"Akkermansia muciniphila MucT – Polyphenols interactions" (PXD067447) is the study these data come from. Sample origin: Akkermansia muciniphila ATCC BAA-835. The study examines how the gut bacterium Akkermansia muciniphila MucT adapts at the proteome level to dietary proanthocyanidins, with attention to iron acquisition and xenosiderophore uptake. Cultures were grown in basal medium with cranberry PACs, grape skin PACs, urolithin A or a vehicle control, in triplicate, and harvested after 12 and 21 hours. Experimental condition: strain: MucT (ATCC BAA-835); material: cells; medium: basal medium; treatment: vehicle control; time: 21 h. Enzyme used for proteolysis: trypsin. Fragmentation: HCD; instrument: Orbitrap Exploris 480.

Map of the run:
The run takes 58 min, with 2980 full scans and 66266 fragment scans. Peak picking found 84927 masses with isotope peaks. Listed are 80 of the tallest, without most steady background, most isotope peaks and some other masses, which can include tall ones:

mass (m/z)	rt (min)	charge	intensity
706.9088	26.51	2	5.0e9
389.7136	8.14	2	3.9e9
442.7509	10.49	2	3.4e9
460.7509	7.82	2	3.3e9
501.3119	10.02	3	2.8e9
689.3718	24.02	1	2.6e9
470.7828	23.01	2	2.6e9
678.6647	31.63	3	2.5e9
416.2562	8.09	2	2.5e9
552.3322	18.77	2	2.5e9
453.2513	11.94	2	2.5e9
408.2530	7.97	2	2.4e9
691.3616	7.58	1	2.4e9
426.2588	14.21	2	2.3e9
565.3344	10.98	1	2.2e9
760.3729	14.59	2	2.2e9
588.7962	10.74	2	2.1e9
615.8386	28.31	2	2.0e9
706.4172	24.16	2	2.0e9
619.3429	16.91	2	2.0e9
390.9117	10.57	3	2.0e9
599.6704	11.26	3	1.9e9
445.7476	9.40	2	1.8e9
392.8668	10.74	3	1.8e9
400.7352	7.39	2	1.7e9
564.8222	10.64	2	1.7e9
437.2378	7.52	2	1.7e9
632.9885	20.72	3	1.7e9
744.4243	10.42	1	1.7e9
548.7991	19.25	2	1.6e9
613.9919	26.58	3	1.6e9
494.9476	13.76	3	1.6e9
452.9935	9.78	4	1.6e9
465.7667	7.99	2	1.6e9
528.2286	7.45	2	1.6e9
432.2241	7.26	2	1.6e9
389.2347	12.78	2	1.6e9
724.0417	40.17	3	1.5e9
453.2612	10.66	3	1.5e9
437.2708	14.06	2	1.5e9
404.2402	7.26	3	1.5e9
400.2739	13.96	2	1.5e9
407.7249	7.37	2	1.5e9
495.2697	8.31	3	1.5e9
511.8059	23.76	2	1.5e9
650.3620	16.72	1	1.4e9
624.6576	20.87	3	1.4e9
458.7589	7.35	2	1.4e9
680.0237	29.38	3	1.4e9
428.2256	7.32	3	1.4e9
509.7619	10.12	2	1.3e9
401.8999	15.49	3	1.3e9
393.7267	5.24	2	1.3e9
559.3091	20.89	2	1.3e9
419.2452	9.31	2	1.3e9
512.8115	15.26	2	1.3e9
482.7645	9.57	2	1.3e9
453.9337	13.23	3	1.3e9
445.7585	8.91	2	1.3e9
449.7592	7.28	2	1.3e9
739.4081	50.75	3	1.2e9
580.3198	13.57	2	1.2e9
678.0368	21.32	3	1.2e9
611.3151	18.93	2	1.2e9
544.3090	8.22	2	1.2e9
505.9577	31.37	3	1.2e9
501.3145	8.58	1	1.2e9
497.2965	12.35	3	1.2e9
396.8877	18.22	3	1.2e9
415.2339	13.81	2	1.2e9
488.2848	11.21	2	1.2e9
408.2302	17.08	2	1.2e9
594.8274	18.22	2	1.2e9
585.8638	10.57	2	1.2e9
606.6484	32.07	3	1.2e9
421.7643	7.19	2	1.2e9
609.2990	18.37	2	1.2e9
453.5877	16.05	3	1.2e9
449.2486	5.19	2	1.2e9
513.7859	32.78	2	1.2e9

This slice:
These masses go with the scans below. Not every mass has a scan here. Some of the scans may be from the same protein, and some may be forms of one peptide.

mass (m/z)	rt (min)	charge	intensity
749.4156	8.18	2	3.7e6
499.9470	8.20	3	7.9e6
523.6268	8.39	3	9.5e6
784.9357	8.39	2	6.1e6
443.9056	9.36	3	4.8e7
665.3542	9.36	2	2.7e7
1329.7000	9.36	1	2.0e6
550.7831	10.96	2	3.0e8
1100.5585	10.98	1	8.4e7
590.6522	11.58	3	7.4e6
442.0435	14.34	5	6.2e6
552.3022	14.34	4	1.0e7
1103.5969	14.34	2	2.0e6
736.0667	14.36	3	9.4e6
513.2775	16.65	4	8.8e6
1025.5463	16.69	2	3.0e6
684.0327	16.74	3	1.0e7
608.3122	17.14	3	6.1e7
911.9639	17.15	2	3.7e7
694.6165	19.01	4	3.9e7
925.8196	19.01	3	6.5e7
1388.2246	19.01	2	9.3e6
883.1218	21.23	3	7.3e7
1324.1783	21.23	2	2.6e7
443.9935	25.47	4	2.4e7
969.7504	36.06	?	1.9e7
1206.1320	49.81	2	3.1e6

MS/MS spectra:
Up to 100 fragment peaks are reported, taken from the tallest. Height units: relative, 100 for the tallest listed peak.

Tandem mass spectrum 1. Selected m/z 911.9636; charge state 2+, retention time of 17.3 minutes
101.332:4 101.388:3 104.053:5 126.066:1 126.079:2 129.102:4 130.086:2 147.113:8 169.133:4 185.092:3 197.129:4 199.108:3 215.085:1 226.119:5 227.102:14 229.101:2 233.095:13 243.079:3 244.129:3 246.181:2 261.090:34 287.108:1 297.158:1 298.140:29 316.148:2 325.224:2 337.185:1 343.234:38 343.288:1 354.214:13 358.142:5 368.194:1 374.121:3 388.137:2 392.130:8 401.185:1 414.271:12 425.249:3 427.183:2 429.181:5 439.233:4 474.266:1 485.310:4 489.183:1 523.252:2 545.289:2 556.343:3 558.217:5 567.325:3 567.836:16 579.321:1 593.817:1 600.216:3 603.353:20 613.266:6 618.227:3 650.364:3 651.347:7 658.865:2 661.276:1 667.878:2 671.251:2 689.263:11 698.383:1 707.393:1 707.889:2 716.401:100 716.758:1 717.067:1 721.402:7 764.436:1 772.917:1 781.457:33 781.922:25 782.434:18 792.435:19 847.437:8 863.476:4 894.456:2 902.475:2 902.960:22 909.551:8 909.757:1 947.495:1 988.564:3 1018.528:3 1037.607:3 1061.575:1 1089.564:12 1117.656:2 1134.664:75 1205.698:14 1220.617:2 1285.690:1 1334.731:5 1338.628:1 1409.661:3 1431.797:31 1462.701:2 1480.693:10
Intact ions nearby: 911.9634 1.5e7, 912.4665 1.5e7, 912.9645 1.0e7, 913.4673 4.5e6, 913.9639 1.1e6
First choice: EMMPEAPQKPQAAAPVK
Assignment confidence: confident, 99%
Fragment assignments: 104.053 = immonium M, 129.102 = y1-H2O+, 130.086 = y1-NH3+, 147.113 = y1+, 169.133 = int. PV-CO, 197.129 = int. PV, 199.108 = int. PE-CO, 226.119 = int. PQ, 227.102 = int. PE, 229.101 = int. MP, 233.095 = a2+, 243.079 = b2-H2O+, 246.181 = y2+, 261.090 = b2+, 297.158 = int. APQ, 298.140 = int. PEA, 325.224 = y3-H2O+, 343.234 = y3+, 354.214 = int. PQK, 358.142 = int. MPE, 368.194 = int. PQAA, 374.121 = b3-H2O+, 392.130 = b3+, 414.271 = y4+, 425.249 = int. APQK, 429.181 = int. MPEA, 439.233 = int. PQAAA, 485.310 = y5+, 489.183 = b4+, 523.252 = int. PEAPQ, 556.343 = y6+, 567.836 = y11++, 579.321 = int. PQKPQ, 600.216 = b5-H2O+, 603.353 = y12++, 618.227 = b5+, 650.364 = int. PQKPQA, 651.347 = int. PEAPQK, 658.865 = y13-H2O++, 667.878 = y13++, 671.251 = b6-H2O+, 689.263 = b6+, 707.393 = y14-H2O++, 707.889 = y14-NH3++, 716.401 = y14++, 764.436 = y8-NH3+, 772.917 = y15-H2O++, 781.457 = y8+, 781.922 = y15++, 847.437 = y16++, 902.960 = parent-H2O++, 909.551 = y9+, 1037.607 = y10+, 1134.664 = y11+, 1205.698 = y12+, 1334.731 = y13+, 1338.628 = b12+, 1409.661 = b13+, 1431.797 = y14+, 1480.693 = b14+

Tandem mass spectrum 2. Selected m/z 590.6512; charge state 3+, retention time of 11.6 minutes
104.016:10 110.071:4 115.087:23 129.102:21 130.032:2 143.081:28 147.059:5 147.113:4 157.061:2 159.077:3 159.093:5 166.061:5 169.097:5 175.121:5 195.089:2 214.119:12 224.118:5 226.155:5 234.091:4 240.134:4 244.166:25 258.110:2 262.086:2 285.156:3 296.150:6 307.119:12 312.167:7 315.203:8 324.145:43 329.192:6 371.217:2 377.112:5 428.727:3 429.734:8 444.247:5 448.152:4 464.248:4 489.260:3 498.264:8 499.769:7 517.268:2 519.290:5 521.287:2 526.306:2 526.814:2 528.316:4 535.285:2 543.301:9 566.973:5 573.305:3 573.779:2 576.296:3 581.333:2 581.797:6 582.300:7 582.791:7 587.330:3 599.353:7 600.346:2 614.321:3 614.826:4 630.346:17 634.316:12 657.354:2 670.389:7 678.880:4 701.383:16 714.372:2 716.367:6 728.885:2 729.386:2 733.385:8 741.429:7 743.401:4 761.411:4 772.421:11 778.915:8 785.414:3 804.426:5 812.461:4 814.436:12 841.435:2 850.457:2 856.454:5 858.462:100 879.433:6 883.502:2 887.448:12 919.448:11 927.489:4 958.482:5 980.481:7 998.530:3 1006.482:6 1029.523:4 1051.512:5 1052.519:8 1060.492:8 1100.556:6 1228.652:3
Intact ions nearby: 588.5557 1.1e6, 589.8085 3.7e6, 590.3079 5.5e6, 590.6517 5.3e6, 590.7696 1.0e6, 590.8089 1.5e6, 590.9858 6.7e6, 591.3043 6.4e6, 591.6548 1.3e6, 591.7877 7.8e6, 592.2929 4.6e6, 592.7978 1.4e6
First choice: AAAAEKKAAADAASVEAPK
Assignment confidence: confident, 99%
Fragment assignments: 115.087 = a2+, 129.102 = y1-H2O+, 143.081 = b2+, 147.113 = y1+, 214.119 = b3+, 226.155 = y2-H2O+, 244.166 = y2+, 258.110 = int. AAD, 285.156 = b4+, 315.203 = y3+, 371.217 = b8++, 444.247 = y4+, 499.769 = b11++, 535.285 = b12++, 566.973 = y18+++, 614.321 = b14++, 614.826 = y13++, 630.346 = y6+, 670.389 = b7+, 678.880 = y14++, 701.383 = y7+, 741.429 = b8+, 743.401 = y15++, 772.421 = y8+, 778.915 = y16++, 812.461 = b9+, 814.436 = y17++, 841.435 = y18-NH3++, 883.502 = b10+, 887.448 = y9+, 958.482 = y10+, 998.530 = b11+, 1029.523 = y11+, 1100.556 = y12+, 1228.652 = y13+

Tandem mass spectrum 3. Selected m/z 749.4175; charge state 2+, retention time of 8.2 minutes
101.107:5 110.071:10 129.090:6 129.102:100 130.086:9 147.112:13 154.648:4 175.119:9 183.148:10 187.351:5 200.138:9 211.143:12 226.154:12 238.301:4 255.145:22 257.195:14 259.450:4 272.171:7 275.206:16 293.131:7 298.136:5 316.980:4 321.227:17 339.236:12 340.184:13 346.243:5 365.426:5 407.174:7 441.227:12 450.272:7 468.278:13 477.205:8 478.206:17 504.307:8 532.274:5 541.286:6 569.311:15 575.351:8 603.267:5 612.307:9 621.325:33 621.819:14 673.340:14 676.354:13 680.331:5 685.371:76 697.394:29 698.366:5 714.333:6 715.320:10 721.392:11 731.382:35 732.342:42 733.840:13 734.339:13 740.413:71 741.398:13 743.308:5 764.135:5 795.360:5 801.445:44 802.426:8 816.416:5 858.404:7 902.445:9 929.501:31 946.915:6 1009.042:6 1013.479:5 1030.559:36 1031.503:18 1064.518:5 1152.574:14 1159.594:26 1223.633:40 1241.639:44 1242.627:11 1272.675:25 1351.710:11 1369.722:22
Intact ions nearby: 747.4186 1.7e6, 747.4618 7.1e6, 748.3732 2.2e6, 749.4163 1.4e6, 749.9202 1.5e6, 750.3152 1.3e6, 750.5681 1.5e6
First choice: KPLETGAPEASAAKK
Assignment confidence: confident, 99%
Fragment assignments: 101.107 = a1+, 129.102 = y1-H2O+, 130.086 = y1-NH3+, 147.112 = y1+, 183.148 = int. PL-CO, 200.138 = int. AK, 211.143 = int. PL, 226.154 = b2+, 257.195 = y2-H2O+, 275.206 = y2+, 298.136 = int. APE, 321.227 = b3-H2O+, 339.236 = b3+, 340.184 = int. PLE, 346.243 = y3+, 450.272 = b4-H2O+, 468.278 = b4+, 504.307 = y5+, 532.274 = b11-H2O++, 541.286 = b11++, 575.351 = y6+, 612.307 = b13++, 676.354 = b14++, 685.371 = y14++, 697.394 = b7+, 740.413 = parent-H2O++, 801.445 = y8+, 929.501 = y10+, 1030.559 = y11+, 1064.518 = b11-NH3+, 1152.574 = b12+, 1159.594 = y12+, 1223.633 = b13+, 1272.675 = y13+, 1351.710 = b14+, 1369.722 = y14+

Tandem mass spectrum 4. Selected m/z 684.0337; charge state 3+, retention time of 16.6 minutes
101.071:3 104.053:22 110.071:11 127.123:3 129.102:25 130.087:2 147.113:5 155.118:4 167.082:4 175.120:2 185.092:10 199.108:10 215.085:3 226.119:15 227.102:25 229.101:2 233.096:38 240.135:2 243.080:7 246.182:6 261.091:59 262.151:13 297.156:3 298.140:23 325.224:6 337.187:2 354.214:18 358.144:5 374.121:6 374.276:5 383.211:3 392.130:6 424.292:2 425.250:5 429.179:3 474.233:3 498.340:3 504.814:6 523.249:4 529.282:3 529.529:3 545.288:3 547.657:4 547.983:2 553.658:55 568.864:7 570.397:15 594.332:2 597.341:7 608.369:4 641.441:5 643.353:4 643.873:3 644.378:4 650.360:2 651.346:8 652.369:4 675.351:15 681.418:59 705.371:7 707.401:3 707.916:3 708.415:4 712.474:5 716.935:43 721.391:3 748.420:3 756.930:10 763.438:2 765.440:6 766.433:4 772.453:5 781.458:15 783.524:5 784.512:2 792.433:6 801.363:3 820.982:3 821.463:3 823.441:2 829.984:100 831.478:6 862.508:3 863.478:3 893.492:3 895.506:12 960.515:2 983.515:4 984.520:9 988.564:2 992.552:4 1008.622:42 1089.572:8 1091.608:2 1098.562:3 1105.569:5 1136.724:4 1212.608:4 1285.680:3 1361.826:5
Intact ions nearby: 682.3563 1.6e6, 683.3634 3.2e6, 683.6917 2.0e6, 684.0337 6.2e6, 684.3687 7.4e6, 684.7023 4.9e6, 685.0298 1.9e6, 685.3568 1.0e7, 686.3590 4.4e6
Compared with scan 1, the neutral mass is about 227.17 Da heavier. Shared peaks include that scan's b2+, b3+, y1+ and y2+. Moved by the same mass: scan 1's y3+ to 570.397 (y5+ here), y4+ to 641.441 (y6+ here), y5+ to 712.474 (y7+ here), y8+ to 1008.622 (y10+ here), y9+ to 1136.724 (y11+ here).
First choice: EMMPEAPQKPQAAAPVKVK
Assignment confidence: confident, 99%
Fragment assignments: 101.071 = immonium Q, 104.053 = immonium M, 129.102 = y1-H2O+, 130.087 = y1-NH3+, 147.113 = y1+, 199.108 = int. PE-CO, 226.119 = int. PQ, 227.102 = int. PE, 229.101 = int. MP, 233.096 = a2+, 240.135 = int. AAP, 243.080 = b2-H2O+, 246.182 = y2+, 261.091 = b2+, 297.156 = int. APQ, 298.140 = int. PEA, 325.224 = int. PVK, 354.214 = int. PQK, 358.144 = int. MPE, 374.121 = b3-H2O+, 374.276 = y3+, 392.130 = b3+, 424.292 = int. PVKV, 425.250 = int. APQK, 429.179 = int. MPEA, 504.814 = y10++, 523.249 = int. PEAPQ, 553.658 = y16+++, 568.864 = y11++, 570.397 = y5+, 597.341 = y17+++, 641.441 = y6+, 650.360 = int. PQKPQA, 651.346 = int. PEAPQK, 681.418 = y13++, 708.415 = y14-NH3++, 712.474 = y7+, 716.935 = y14++, 772.453 = y15-H2O++, 781.458 = y15++, 820.982 = y16-H2O++, 821.463 = y16-NH3++, 829.984 = y16++, 895.506 = y17++, 1008.622 = y10+, 1136.724 = y11+, 1361.826 = y13+

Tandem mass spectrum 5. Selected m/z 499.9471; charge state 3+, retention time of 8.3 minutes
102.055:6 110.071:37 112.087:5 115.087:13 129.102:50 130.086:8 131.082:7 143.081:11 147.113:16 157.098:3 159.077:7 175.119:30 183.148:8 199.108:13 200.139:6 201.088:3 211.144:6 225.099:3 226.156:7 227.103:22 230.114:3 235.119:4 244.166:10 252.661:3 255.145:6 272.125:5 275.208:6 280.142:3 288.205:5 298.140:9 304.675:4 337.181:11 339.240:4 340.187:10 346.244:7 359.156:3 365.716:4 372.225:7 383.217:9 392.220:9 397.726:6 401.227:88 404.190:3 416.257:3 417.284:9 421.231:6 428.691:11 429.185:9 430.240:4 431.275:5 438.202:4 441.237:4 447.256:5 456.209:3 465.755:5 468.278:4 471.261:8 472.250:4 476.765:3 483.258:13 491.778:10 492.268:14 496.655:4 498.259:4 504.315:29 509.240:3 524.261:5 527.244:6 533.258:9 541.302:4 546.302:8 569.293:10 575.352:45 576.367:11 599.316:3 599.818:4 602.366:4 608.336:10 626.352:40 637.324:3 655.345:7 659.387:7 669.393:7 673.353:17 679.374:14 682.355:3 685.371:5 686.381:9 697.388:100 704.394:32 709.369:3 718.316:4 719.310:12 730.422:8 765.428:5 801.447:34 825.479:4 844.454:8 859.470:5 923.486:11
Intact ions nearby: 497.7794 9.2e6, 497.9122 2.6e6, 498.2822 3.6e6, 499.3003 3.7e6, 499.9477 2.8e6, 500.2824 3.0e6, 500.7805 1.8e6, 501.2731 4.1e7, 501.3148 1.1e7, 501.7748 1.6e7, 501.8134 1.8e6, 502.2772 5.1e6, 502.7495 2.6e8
The same neutral mass as scan 3, in a different charge state and at about the same time. Shared peaks include scan 3's b7+, y1+, y2+, y3+, y5+, y6+, y8+ and y14++.
First choice: KPLETGAPEASAAKK
Assignment confidence: confident, 99%
Fragment assignments: 102.055 = immonium E, 115.087 = int. AA-CO, 129.102 = y1-H2O+, 130.086 = y1-NH3+, 131.082 = int. TG-CO, 143.081 = int. AA, 147.113 = y1+, 159.077 = int. TG, 183.148 = int. PL-CO, 199.108 = int. PE-CO, 200.139 = int. AK, 201.088 = int. EA, 211.144 = int. PL, 226.156 = b2+, 227.103 = int. PE, 230.114 = int. TGA, 252.661 = y5++, 275.208 = y2+, 298.140 = int. APE, 304.675 = b6-H2O++, 339.240 = b3+, 340.187 = int. PLE, 346.244 = y3+, 359.156 = int. ETGA, 392.220 = y8-H2O++, 397.726 = b8++, 401.227 = y8++, 417.284 = y4+, 441.237 = int. PLET, 456.209 = int. PEASA, 468.278 = b4+, 498.259 = int. PLETG, 504.315 = y5+, 527.244 = int. PEASAA, 569.293 = int. PLETGA, 575.352 = y6+, 608.336 = b6-H2O+, 626.352 = b6+, 669.393 = a7+, 679.374 = b7-H2O+, 685.371 = y14++, 686.381 = y7-H2O+, 697.388 = b7+, 704.394 = y7+, 801.447 = y8+, 923.486 = b9+

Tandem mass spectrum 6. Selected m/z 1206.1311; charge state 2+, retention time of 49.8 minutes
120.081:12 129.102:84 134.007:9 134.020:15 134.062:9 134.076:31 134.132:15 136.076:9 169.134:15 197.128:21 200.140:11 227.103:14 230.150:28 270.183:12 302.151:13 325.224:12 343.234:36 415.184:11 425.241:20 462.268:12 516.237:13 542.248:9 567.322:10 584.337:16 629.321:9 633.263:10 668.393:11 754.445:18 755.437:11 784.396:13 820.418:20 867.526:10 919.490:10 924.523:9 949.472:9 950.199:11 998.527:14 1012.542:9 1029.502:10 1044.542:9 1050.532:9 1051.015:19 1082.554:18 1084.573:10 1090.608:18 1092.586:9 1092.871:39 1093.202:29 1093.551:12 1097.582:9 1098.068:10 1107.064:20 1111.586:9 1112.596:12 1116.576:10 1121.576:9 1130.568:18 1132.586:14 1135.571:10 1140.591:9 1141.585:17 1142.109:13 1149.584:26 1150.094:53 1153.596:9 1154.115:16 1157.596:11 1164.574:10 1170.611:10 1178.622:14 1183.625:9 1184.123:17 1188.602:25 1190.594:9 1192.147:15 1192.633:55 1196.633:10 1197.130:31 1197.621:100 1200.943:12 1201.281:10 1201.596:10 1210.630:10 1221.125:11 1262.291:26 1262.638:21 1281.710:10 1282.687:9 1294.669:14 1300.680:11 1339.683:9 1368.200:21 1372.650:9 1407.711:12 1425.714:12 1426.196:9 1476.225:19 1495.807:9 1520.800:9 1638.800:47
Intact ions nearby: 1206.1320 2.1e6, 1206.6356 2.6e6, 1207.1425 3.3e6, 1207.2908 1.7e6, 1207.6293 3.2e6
First choice: none found
Some peaks fit a peptide that may have been co-isolated: TKLPEVTDFFIDLGMSKEEVEKYVSVGDSVTR (3+, m/z 1206.95): 230.150 = b2+, 343.234 = b3+, 462.268 = y4+, 668.393 = b6+, 820.418 = y8+, 919.490 = y9+, 1082.554 = y10+, 1339.683 = y12+

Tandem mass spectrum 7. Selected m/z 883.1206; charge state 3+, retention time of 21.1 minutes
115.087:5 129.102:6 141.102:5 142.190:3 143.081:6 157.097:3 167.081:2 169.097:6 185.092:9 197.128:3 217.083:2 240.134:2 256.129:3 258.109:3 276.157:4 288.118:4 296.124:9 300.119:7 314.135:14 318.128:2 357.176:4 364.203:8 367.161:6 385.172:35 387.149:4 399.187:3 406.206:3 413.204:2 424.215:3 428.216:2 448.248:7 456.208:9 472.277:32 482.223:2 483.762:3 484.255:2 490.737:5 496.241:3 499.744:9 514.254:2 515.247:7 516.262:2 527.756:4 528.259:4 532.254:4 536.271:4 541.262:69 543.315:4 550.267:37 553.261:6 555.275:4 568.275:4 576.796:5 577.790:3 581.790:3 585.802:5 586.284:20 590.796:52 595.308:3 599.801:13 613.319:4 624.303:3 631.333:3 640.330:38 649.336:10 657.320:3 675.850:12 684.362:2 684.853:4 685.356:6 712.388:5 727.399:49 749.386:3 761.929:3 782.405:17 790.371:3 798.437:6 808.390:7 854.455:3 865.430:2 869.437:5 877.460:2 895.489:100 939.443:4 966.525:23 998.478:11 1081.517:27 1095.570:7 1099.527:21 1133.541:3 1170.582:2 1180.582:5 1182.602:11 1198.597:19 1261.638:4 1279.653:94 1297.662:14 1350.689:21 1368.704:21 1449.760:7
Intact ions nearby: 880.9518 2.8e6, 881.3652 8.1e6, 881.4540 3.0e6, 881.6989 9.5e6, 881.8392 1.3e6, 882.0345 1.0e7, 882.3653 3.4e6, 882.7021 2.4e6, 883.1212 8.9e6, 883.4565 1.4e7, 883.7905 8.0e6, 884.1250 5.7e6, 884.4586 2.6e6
First choice: AADEKAPVSETVVAPSEAPAPSAPVEK
Assignment confidence: confident, 99%
Fragment assignments: 115.087 = a2+, 129.102 = y1-H2O+, 141.102 = int. AP-CO, 143.081 = b2+, 157.097 = int. PS-CO, 167.081 = int. PS-H2O, 169.097 = int. AP, 185.092 = int. PS, 197.128 = int. PV, 217.083 = int. SE, 240.134 = int. APA, 256.129 = int. APS, 258.109 = b3+, 276.157 = y2+, 288.118 = int. SEA, 296.124 = int. PSE-H2O, 300.119 = int. SET-H2O, 314.135 = int. PSE, 318.128 = int. SET, 364.203 = y7++, 385.172 = int. APSE, 387.149 = b4+, 413.204 = int. PVSE, 448.248 = y9++, 472.277 = y4+, 482.223 = int. PSEAP, 483.762 = y10++, 490.737 = b10-H2O++, 499.744 = b10++, 514.254 = int. PVSET, 515.247 = b5+, 541.262 = b11-H2O++, 543.315 = y5+, 550.267 = b11++, 553.261 = int. PSEAPA, 568.275 = b6-H2O+, 586.284 = b6+, 590.796 = b12-H2O++, 599.801 = b12++, 613.319 = y6-NH3+, 640.330 = y13++, 649.336 = b13++, 675.850 = y14++, 684.853 = b14++, 685.356 = b14++ M+1, 727.399 = y7+, 782.405 = b8+, 798.437 = y8+, 869.437 = b9+, 895.489 = y9+, 966.525 = y10+, 998.478 = b10+, 1081.517 = b11-H2O+, 1095.570 = y11+, 1099.527 = b11+, 1180.582 = b12-H2O+, 1182.602 = y12+, 1198.597 = b12+, 1261.638 = y13-H2O+, 1279.653 = y13+, 1297.662 = b13+, 1350.689 = y14+, 1368.704 = b14+, 1449.760 = y15+

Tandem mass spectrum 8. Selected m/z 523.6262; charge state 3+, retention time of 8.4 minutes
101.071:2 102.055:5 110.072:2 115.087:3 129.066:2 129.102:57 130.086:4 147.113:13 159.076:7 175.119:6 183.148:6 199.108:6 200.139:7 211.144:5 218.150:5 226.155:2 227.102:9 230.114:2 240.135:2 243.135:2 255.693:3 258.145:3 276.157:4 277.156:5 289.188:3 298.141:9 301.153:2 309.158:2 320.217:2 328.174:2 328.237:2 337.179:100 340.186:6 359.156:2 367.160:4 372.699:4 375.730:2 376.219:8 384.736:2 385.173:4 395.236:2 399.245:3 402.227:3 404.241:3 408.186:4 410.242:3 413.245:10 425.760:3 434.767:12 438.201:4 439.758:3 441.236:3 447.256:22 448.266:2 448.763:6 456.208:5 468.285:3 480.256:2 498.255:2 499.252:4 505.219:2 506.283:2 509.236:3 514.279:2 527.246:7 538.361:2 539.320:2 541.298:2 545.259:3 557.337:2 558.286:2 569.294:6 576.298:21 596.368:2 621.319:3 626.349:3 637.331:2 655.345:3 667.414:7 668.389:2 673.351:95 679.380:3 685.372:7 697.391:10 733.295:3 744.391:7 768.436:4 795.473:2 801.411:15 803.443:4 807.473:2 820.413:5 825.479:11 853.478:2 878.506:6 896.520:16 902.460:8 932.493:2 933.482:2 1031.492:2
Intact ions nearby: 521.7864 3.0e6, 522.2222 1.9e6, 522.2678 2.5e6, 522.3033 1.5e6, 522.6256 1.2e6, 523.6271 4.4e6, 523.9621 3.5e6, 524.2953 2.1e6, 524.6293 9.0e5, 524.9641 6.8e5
First choice: AKKPLETGAPEASAAK
Assignment confidence: confident, 99%
Fragment assignments: 101.071 = int. GA-CO, 102.055 = immonium E, 129.066 = int. GA, 129.102 = y1-H2O+, 130.086 = y1-NH3+, 147.113 = y1+, 159.076 = int. TG, 183.148 = int. PL-CO, 199.108 = int. PE-CO, 200.139 = b2+, 211.144 = int. PL, 218.150 = y2+, 226.155 = int. KP, 227.102 = int. PE, 230.114 = int. TGA, 243.135 = int. LE, 289.188 = y3+, 298.141 = int. APE, 301.153 = int. ASAA, 328.174 = y7-H2O++, 328.237 = b3+, 337.179 = y7++, 340.186 = int. PLE, 359.156 = int. ETGA, 372.699 = y8++, 375.730 = b7-H2O++, 376.219 = y4+, 384.736 = b7++, 385.173 = int. PEAS, 404.241 = b8-H2O++, 413.245 = b8++, 439.758 = b9-H2O++, 441.236 = int. PLET, 447.256 = y5+, 448.763 = b9++, 456.208 = int. PEASA, 468.285 = int. KPLE, 498.255 = int. PLETG, 527.246 = int. PEASAA, 558.286 = y6-H2O+, 569.294 = int. PLETGA, 576.298 = y6+, 621.319 = y13++, 655.345 = y7-H2O+, 667.414 = b6+, 673.351 = y7+, 685.372 = y14++, 744.391 = y8+, 801.411 = y9+, 807.473 = b8-H2O+, 825.479 = b8+, 878.506 = b9-H2O+, 896.520 = b9+, 902.460 = y10+, 1031.492 = y11+

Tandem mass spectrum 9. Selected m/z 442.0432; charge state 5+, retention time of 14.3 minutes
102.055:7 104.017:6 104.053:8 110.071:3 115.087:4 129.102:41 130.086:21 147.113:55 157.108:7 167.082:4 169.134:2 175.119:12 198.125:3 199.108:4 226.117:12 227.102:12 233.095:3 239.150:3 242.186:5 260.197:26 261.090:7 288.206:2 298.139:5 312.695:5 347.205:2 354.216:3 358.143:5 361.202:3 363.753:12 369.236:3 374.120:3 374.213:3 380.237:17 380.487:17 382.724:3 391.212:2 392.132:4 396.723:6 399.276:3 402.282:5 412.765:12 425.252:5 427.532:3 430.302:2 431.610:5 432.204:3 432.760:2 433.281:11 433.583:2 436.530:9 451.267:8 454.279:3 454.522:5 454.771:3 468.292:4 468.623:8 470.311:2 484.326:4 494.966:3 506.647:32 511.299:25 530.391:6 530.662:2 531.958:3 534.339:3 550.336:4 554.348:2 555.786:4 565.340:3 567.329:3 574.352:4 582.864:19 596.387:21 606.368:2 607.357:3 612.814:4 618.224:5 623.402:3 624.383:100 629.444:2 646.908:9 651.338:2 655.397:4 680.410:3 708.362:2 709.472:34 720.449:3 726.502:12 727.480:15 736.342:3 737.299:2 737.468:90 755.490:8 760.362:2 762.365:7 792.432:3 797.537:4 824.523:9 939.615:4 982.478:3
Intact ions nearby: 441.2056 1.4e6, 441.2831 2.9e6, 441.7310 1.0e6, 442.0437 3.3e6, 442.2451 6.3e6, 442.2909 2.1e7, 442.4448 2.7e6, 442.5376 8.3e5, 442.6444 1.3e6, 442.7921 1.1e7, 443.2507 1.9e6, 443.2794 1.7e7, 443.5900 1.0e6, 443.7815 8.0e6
Against scan 4, the neutral mass is about 156.10 Da heavier. Recurring here: scan 4's b2+ and b3+. Shifted by that mass, divided by the ion's charge: that scan's y2+ to 402.282 (y3+ here), y5+ to 726.502 (y6+ here), y6+ to 797.537 (y7+ here), y10++ to 582.864 (y11++ here), y11++ to 646.908 (y12++ here).
First choice: EMMPEAPQKPQAAAPVKVKR
Assignment confidence: confident, 99%
Fragment assignments: 102.055 = a1+, 104.053 = immonium M, 157.108 = y1-H2O+, 175.119 = y1+, 233.095 = a2+, 261.090 = b2+, 298.139 = int. PEA, 354.216 = int. PQK, 358.143 = int. MPE, 363.753 = y6++, 374.120 = b3-H2O+, 392.132 = b3+, 399.276 = y7++, 402.282 = y3+, 425.252 = int. APQK, 431.610 = y12+++, 451.267 = int. PQKP, 470.311 = y9++, 506.647 = y14+++, 534.339 = y10++, 574.352 = y11-NH3++, 582.864 = y11++, 618.224 = b5+, 629.444 = y5+, 646.908 = y12++, 709.472 = y6-NH3+, 726.502 = y6+, 797.537 = y7+, 939.615 = y9+

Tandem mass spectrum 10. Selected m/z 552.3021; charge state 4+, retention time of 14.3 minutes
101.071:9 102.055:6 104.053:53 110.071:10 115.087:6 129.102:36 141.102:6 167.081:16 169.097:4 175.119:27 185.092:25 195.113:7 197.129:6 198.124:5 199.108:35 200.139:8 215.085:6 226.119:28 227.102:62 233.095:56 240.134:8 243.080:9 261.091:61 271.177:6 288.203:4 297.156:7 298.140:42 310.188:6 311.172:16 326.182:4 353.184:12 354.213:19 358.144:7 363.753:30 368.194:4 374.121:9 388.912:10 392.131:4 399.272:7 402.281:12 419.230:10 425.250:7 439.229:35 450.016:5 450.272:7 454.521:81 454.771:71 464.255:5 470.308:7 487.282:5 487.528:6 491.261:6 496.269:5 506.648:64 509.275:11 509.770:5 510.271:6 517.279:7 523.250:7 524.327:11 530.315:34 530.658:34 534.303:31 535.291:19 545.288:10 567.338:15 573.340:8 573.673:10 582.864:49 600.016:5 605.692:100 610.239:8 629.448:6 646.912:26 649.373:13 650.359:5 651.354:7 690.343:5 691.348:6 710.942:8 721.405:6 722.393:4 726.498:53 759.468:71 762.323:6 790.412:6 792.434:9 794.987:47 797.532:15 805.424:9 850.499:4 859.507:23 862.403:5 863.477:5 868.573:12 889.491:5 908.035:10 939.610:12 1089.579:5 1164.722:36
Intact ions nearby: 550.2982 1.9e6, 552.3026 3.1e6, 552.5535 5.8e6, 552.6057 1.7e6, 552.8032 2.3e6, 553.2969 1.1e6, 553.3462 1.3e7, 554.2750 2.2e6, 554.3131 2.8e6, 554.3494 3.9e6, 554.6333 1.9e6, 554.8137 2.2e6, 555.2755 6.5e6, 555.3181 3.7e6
The same neutral mass as scan 9, in a different charge state and at about the same time. Shared peaks include that scan's y6++, y7+, y7++, y9+, y9++, y11++, y12++ and y14+++.
First choice: EMMPEAPQKPQAAAPVKVKR
Assignment confidence: confident, 99%
Fragment assignments: 101.071 = immonium Q, 102.055 = a1+, 104.053 = immonium M, 141.102 = int. AP-CO, 169.097 = int. AP, 175.119 = y1+, 197.129 = int. PV, 198.124 = int. PQ-CO, 199.108 = int. PE-CO, 226.119 = int. PQ, 227.102 = int. PE, 233.095 = a2+, 240.134 = int. AAP, 243.080 = b2-H2O+, 261.091 = b2+, 297.156 = int. APQ, 298.140 = int. PEA, 311.172 = int. AAAP, 354.213 = int. PQK, 358.144 = int. MPE, 363.753 = y6++, 368.194 = int. PQAA, 374.121 = b3-H2O+, 388.912 = y11+++, 392.131 = b3+, 399.272 = y7++, 402.281 = y3+, 425.250 = int. APQK, 439.229 = int. PQAAA, 454.521 = y17++++, 454.771 = y17++++ M+1, 470.308 = y9++, 487.282 = y18++++, 487.528 = y18++++ M+1, 506.648 = y14+++, 523.250 = int. PEAPQ, 573.340 = y16+++, 573.673 = y16+++ M+1, 582.864 = y11++, 605.692 = y17+++, 629.448 = y5+, 646.912 = y12++, 649.373 = y18+++, 650.359 = int. PQKPQA, 710.942 = y13++, 726.498 = y6+, 759.468 = y14++, 794.987 = y15++, 797.532 = y7+, 850.499 = y16-H2O++, 859.507 = y16++, 868.573 = y8+, 908.035 = y17++, 939.610 = y9+, 1164.722 = y11+

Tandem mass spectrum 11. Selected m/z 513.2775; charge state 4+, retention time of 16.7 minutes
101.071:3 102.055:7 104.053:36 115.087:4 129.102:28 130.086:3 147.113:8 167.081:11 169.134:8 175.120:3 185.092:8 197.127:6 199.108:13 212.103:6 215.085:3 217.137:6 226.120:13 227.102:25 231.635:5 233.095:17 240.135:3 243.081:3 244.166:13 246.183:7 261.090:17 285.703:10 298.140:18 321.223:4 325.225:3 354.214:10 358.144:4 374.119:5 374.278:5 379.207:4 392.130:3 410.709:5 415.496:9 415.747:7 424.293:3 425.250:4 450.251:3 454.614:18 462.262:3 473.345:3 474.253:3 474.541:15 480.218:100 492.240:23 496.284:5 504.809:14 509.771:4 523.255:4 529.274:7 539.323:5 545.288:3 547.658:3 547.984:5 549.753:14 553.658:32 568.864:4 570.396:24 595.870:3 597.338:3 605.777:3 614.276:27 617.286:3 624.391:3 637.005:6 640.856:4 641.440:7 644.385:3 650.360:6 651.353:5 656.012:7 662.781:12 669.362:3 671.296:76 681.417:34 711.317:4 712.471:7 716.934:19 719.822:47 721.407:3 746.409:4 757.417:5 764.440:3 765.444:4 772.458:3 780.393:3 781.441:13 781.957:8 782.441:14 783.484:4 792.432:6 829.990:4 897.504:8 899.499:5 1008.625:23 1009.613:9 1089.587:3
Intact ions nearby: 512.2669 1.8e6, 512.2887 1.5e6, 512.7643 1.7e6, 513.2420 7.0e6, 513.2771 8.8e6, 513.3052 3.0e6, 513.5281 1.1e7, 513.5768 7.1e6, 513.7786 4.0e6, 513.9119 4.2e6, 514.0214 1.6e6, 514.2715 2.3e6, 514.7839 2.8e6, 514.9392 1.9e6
The same neutral mass as scan 4, in a different charge state and at about the same time. Recurring here: that scan's y10+, y10++, y11++, y13++, y14++, y16++, y16+++ and y17+++.
First choice: EMMPEAPQKPQAAAPVKVK
Assignment confidence: confident, 99%
Fragment assignments: 101.071 = immonium Q, 102.055 = a1+, 104.053 = immonium M, 129.102 = y1-H2O+, 130.086 = y1-NH3+, 147.113 = y1+, 233.095 = a2+, 240.135 = int. AAP, 243.081 = b2-H2O+, 246.183 = y2+, 261.090 = b2+, 285.703 = y5++, 298.140 = int. PEA, 321.223 = y6++, 325.225 = int. PVK, 354.214 = int. PQK, 358.144 = int. MPE, 374.119 = b3-H2O+, 374.278 = y3+, 392.130 = b3+, 415.496 = y16++++, 415.747 = y16++++ M+1, 424.293 = int. PVKV, 425.250 = int. APQK, 454.614 = y13+++, 473.345 = y4+, 504.809 = y10++, 523.255 = int. PEAPQ, 553.658 = y16+++, 568.864 = y11++, 570.396 = y5+, 597.338 = y17+++, 641.440 = y6+, 650.360 = int. PQKPQA, 681.417 = y13++, 712.471 = y7+, 716.934 = y14++, 772.458 = y15-H2O++, 829.990 = y16++, 1008.625 = y10+

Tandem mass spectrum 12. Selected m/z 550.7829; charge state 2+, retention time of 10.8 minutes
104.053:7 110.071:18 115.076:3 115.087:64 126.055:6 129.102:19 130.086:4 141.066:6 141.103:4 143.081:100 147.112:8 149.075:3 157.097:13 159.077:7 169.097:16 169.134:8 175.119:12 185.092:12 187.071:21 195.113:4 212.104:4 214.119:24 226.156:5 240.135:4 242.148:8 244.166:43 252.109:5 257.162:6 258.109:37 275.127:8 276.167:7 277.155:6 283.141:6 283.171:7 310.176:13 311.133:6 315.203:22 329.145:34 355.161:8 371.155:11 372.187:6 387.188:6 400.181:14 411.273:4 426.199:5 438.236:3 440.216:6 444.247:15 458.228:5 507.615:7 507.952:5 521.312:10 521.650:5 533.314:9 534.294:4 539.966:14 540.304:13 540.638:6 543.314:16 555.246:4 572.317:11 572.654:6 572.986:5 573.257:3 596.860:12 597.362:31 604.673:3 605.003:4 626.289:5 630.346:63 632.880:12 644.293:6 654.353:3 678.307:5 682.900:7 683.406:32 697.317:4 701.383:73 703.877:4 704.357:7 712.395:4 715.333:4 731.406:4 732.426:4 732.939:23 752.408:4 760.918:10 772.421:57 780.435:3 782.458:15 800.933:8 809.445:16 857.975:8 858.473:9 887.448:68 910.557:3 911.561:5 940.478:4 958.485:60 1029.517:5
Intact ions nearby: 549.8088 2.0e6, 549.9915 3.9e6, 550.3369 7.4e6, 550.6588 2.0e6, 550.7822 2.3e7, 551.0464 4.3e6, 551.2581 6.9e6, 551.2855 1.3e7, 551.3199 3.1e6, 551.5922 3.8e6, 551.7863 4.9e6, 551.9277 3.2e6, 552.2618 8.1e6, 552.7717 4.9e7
Against scan 2, the neutral mass is about 669.38 Da lighter. The peaks in common include scan 2's y3+, y4+, y6+, y7+, y8+, y9+, y10+ and y11+. Moved by the same mass: scan 2's b11+ to 329.145 (b4+ here).
First choice: AAADAASVEAPK
Assignment confidence: confident, 99%
Fragment assignments: 115.087 = a2+, 129.102 = y1-H2O+, 130.086 = y1-NH3+, 141.066 = int. AS-H2O, 141.103 = int. AP-CO, 143.081 = b2+, 147.112 = y1+, 159.077 = int. AS, 169.097 = int. AP, 187.071 = int. AD, 214.119 = b3+, 226.156 = y2-H2O+, 244.166 = y2+, 258.109 = int. AAD, 311.133 = b4-H2O+, 315.203 = y3+, 329.145 = b4+, 372.187 = a5+, 387.188 = int. ASVE, 400.181 = b5+, 444.247 = y4+, 543.314 = y5+, 630.346 = y6+, 701.383 = y7+, 772.421 = y8+, 887.448 = y9+, 940.478 = y10-H2O+, 958.485 = y10+, 1029.517 = y11+

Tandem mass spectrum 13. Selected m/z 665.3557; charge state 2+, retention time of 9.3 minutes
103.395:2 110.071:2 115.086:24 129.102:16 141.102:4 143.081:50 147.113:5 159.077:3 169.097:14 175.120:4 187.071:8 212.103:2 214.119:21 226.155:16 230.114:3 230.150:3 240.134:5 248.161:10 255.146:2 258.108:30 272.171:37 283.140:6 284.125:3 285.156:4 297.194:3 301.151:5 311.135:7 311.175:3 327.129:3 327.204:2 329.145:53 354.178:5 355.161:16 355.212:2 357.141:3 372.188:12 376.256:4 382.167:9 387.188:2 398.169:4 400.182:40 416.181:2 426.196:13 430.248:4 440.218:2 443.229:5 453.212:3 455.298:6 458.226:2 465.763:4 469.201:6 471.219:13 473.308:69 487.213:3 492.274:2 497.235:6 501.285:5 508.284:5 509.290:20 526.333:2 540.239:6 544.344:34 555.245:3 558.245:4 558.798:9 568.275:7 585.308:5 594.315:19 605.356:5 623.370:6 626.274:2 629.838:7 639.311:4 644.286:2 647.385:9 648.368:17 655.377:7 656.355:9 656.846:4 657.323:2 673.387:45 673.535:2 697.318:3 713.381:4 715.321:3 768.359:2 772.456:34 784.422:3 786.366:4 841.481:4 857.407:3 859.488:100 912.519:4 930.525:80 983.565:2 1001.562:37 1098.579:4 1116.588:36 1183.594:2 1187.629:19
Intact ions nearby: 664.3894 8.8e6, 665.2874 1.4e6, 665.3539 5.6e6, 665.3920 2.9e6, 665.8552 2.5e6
Relative to scan 12, this peptide measures about 229.15 Da heavier. The peaks in common include scan 12's b2+, b3+, b4+, b5+ and y1+. Shifted by that mass: scan 12's y2+ to 473.308 (y4+ here), y3+ to 544.344 (y5+ here), y4+ to 673.387 (y6+ here), y5+ to 772.456 (y7+ here), y6+ to 859.488 (y8+ here).
First choice: AAADAASVEAPKTK
Assignment confidence: confident, 99%
Fragment assignments: 115.086 = a2+, 129.102 = y1-H2O+, 141.102 = int. AP-CO, 143.081 = b2+, 147.113 = y1+, 159.077 = int. AS, 169.097 = int. AP, 187.071 = int. AD, 212.103 = int. AAS-H2O, 214.119 = b3+, 226.155 = int. PK, 230.114 = int. AAS, 230.150 = y2-H2O+, 248.161 = y2+, 258.108 = int. AAD, 297.194 = int. APK, 301.151 = a4+, 311.135 = b4-H2O+, 327.204 = int. PKT, 329.145 = b4+, 372.188 = a5+, 376.256 = y3+, 382.167 = b5-H2O+, 387.188 = int. ASVE, 400.182 = b5+, 430.248 = y8++, 453.212 = b6-H2O+, 455.298 = y4-H2O+, 465.763 = y9++, 471.219 = b6+, 473.308 = y4+, 492.274 = y10-H2O++, 501.285 = y10++, 526.333 = y5-H2O+, 540.239 = b7-H2O+, 544.344 = y5+, 558.798 = y11++, 585.308 = y12-H2O++, 594.315 = y12++, 629.838 = y13++, 639.311 = b8-H2O+, 655.377 = y6-H2O+, 656.846 = parent-NH3++, 657.323 = b8+, 673.387 = y6+, 768.359 = b9-H2O+, 772.456 = y7+, 786.366 = b9+, 841.481 = y8-H2O+, 857.407 = b10+, 859.488 = y8+, 912.519 = y9-H2O+, 930.525 = y9+, 1001.562 = y10+, 1098.579 = y11-H2O+, 1116.588 = y11+, 1183.594 = b13+, 1187.629 = y12+

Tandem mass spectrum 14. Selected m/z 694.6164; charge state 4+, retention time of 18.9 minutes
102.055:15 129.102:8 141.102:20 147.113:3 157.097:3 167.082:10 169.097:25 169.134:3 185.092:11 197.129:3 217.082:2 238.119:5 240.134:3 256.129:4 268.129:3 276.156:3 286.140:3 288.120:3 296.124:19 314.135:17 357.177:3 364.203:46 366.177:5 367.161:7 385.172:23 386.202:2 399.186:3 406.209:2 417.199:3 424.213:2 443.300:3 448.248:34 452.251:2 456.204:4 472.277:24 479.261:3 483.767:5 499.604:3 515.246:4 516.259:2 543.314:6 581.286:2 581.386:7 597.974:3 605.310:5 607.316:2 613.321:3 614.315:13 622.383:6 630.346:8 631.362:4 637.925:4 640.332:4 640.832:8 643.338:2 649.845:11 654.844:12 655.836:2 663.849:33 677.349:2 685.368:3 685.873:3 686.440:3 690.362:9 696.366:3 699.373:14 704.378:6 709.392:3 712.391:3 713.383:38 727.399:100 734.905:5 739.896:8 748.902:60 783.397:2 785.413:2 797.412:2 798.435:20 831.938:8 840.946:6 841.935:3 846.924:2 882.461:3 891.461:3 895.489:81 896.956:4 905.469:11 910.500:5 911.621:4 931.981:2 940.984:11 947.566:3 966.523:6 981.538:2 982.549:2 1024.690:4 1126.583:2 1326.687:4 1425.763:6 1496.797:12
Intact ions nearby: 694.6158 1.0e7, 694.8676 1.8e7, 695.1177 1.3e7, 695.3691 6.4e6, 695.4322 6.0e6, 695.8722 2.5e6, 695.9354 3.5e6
Compared with scan 7, the neutral mass is about 128.10 Da heavier. Recurring here: that scan's y7+, y7++, y8+, y9+, y9++, y10+, y10++ and y13++. Moved by the same mass: scan 7's b3+ to 386.202 (b4+ here), b4+ to 515.246 (b5+ here), b5+ to 643.338 (b6+ here), b8+ to 910.500 (b9+ here), b10+ to 1126.583 (b11+ here).
First choice: KAADEKAPVSETVVAPSEAPAPSAPVEK
Assignment confidence: confident, 99%
Fragment assignments: 102.055 = immonium E, 129.102 = y1-H2O+, 141.102 = int. AP-CO, 147.113 = y1+, 169.097 = int. AP, 169.134 = int. PV-CO, 185.092 = b4-NH3++, 197.129 = int. PV, 217.082 = int. SE, 238.119 = int. APS-H2O, 240.134 = int. APA, 256.129 = int. APS, 276.156 = y2+, 288.120 = int. SEA, 296.124 = int. PSE-H2O, 314.135 = int. PSE, 364.203 = y7++, 385.172 = int. APSE, 386.202 = b4+, 417.199 = int. VSET, 448.248 = y9++, 452.251 = int. PSAPV, 472.277 = y4+, 483.767 = y10++, 499.604 = b15+++, 515.246 = b5+, 543.314 = y5+, 605.310 = b12-H2O++, 613.321 = y6-NH3+, 614.315 = b12++, 630.346 = y6+, 640.332 = y13++, 643.338 = b6+, 654.844 = b13-H2O++, 663.849 = b13++, 690.362 = parent-NH3++++, 696.366 = b7-H2O+, 704.378 = b14-H2O++, 709.392 = y7-H2O+, 713.383 = b14++, 727.399 = y7+, 739.896 = b15-H2O++, 748.902 = b15++, 798.435 = y8+, 831.938 = b17-H2O++, 840.946 = b17++, 895.489 = y9+, 896.956 = b18-NH3++, 905.469 = b18++, 910.500 = b9+, 931.981 = b19-H2O++, 940.984 = b19++, 966.523 = y10+, 1126.583 = b11+, 1326.687 = b13+, 1425.763 = b14+, 1496.797 = b15+
Probably mixed in: DIHIQVKLPAKK (2+, m/z 695.43): 366.177 = b3+, 443.300 = y4+, 479.261 = b4+, 607.316 = b5+, 947.566 = b8+, 1024.690 = y9+

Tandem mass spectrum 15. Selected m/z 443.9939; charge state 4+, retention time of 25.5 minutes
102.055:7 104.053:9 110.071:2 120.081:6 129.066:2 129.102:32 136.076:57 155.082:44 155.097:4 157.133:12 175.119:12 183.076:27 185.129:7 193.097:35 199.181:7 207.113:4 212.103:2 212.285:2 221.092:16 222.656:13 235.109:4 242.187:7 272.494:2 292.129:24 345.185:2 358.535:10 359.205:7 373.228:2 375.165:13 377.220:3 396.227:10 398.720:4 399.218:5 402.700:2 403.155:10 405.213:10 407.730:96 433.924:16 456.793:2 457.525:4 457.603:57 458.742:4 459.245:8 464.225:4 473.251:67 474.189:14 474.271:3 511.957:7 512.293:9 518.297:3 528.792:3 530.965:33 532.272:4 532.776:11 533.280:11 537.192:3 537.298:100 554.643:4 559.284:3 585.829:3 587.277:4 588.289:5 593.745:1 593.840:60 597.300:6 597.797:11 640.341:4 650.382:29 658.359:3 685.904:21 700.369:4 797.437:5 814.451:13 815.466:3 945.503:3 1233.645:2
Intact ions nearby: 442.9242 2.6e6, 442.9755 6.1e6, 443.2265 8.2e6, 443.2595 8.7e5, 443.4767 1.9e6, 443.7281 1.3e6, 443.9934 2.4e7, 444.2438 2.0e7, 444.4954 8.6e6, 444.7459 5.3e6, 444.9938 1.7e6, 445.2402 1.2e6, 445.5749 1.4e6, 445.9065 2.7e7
First choice: unassigned

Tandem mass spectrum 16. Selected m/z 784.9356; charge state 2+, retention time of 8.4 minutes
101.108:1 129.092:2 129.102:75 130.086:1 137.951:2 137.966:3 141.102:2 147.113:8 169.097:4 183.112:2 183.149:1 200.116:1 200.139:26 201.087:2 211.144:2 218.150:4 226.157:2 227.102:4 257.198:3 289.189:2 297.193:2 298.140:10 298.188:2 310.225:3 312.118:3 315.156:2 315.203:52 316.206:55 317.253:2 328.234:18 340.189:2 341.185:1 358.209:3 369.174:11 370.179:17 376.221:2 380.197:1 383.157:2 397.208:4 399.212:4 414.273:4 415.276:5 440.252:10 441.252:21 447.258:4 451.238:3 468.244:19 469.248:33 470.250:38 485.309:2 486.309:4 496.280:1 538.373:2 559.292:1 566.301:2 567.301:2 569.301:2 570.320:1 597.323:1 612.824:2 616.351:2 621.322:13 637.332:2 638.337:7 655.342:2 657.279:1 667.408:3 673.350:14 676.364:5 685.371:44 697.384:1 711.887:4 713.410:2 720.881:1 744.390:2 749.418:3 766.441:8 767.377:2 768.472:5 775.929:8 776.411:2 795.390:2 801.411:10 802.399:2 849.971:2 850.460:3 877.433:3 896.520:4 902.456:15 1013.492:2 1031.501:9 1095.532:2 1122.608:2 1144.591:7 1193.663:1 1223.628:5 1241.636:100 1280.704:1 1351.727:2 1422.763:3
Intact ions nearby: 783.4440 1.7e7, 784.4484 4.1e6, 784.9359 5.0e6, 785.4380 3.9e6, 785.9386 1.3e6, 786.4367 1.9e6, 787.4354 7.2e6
The same neutral mass as scan 8, in a different charge state and at about the same time. Shared peaks include scan 8's y5+, y7+, y8+, y9+, y10+, y11+, y13++ and y14++.
First choice: AKKPLETGAPEASAAK
Assignment confidence: confident, 99%
Fragment assignments: 101.108 = immonium K, 129.102 = y1-H2O+, 130.086 = y1-NH3+, 141.102 = int. AP-CO, 147.113 = y1+, 169.097 = int. AP, 183.112 = b2-NH3+, 183.149 = int. PL-CO, 200.139 = b2+, 201.087 = int. EA, 211.144 = int. PL, 218.150 = y2+, 226.157 = int. KP, 227.102 = int. PE, 257.198 = int. KK, 289.189 = y3+, 298.140 = int. APE, 310.225 = b3-H2O+, 328.234 = b3+, 340.189 = int. PLE, 358.209 = y4-H2O+, 369.174 = int. APEA, 376.221 = y4+, 440.252 = b9-NH3++, 447.258 = y5+, 538.373 = b5+, 597.323 = b12++, 621.322 = y13++, 655.342 = y7-H2O+, 667.408 = b6+, 673.350 = y7+, 676.364 = b14++, 685.371 = y14++, 711.887 = b15++, 744.390 = y8+, 749.418 = y15++, 768.472 = b7+, 775.929 = parent-H2O++, 776.411 = parent-NH3++, 801.411 = y9+, 896.520 = b9+, 902.456 = y10+, 1013.492 = y11-H2O+, 1031.501 = y11+, 1122.608 = b11+, 1144.591 = y12+, 1193.663 = b12+, 1223.628 = y13-H2O+, 1241.636 = y13+, 1280.704 = b13+, 1351.727 = b14+, 1422.763 = b15+

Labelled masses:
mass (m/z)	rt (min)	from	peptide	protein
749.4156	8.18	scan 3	KPLETGAPEASAAKK	Uncharacterized protein (B2UR70)
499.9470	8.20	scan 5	KPLETGAPEASAAKK	Uncharacterized protein (B2UR70)
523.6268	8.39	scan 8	AKKPLETGAPEASAAK	Uncharacterized protein (B2UR70)
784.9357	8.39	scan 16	AKKPLETGAPEASAAK	Uncharacterized protein (B2UR70)
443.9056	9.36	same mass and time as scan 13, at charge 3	AAADAASVEAPKTK	Uncharacterized protein (B2UR70)
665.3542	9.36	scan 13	AAADAASVEAPKTK	Uncharacterized protein (B2UR70)
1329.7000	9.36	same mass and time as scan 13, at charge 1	AAADAASVEAPKTK	Uncharacterized protein (B2UR70)
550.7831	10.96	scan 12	AAADAASVEAPK	Uncharacterized protein (B2UR70)
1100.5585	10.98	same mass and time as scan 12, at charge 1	AAADAASVEAPK	Uncharacterized protein (B2UR70)
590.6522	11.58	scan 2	AAAAEKKAAADAASVEAPK	Uncharacterized protein (B2UR70)
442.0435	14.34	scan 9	EMMPEAPQKPQAAAPVKVKR	Uncharacterized protein (B2UR70)
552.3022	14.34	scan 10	EMMPEAPQKPQAAAPVKVKR	Uncharacterized protein (B2UR70)
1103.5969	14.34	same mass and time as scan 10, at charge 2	EMMPEAPQKPQAAAPVKVKR	Uncharacterized protein (B2UR70)
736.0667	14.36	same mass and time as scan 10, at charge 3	EMMPEAPQKPQAAAPVKVKR	Uncharacterized protein (B2UR70)
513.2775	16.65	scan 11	EMMPEAPQKPQAAAPVKVK	Uncharacterized protein (B2UR70)
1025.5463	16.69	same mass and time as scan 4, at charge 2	EMMPEAPQKPQAAAPVKVK	Uncharacterized protein (B2UR70)
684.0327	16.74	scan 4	EMMPEAPQKPQAAAPVKVK	Uncharacterized protein (B2UR70)
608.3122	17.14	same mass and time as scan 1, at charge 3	EMMPEAPQKPQAAAPVK	Uncharacterized protein (B2UR70)
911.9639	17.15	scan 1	EMMPEAPQKPQAAAPVK	Uncharacterized protein (B2UR70)
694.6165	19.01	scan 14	KAADEKAPVSETVVAPSEAPAPSAPVEK	Uncharacterized protein (B2UR70)
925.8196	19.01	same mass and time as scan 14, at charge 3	KAADEKAPVSETVVAPSEAPAPSAPVEK	Uncharacterized protein (B2UR70)
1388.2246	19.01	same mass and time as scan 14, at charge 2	KAADEKAPVSETVVAPSEAPAPSAPVEK	Uncharacterized protein (B2UR70)
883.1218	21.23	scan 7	AADEKAPVSETVVAPSEAPAPSAPVEK	Uncharacterized protein (B2UR70)
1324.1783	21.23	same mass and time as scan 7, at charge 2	AADEKAPVSETVVAPSEAPAPSAPVEK	Uncharacterized protein (B2UR70)
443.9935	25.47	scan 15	no label	-
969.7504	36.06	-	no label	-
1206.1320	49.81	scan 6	no label	-

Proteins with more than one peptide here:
- Scans 1, 2, 3, 4, 5, 7, 8, 9, 10, 11, 12, 13, 14 and 16: 10 peptides of Uncharacterized protein (Amuc_1129, B2UR70). These scans cover residues 2-18, 36-56 and 78-125 of its 273 residues.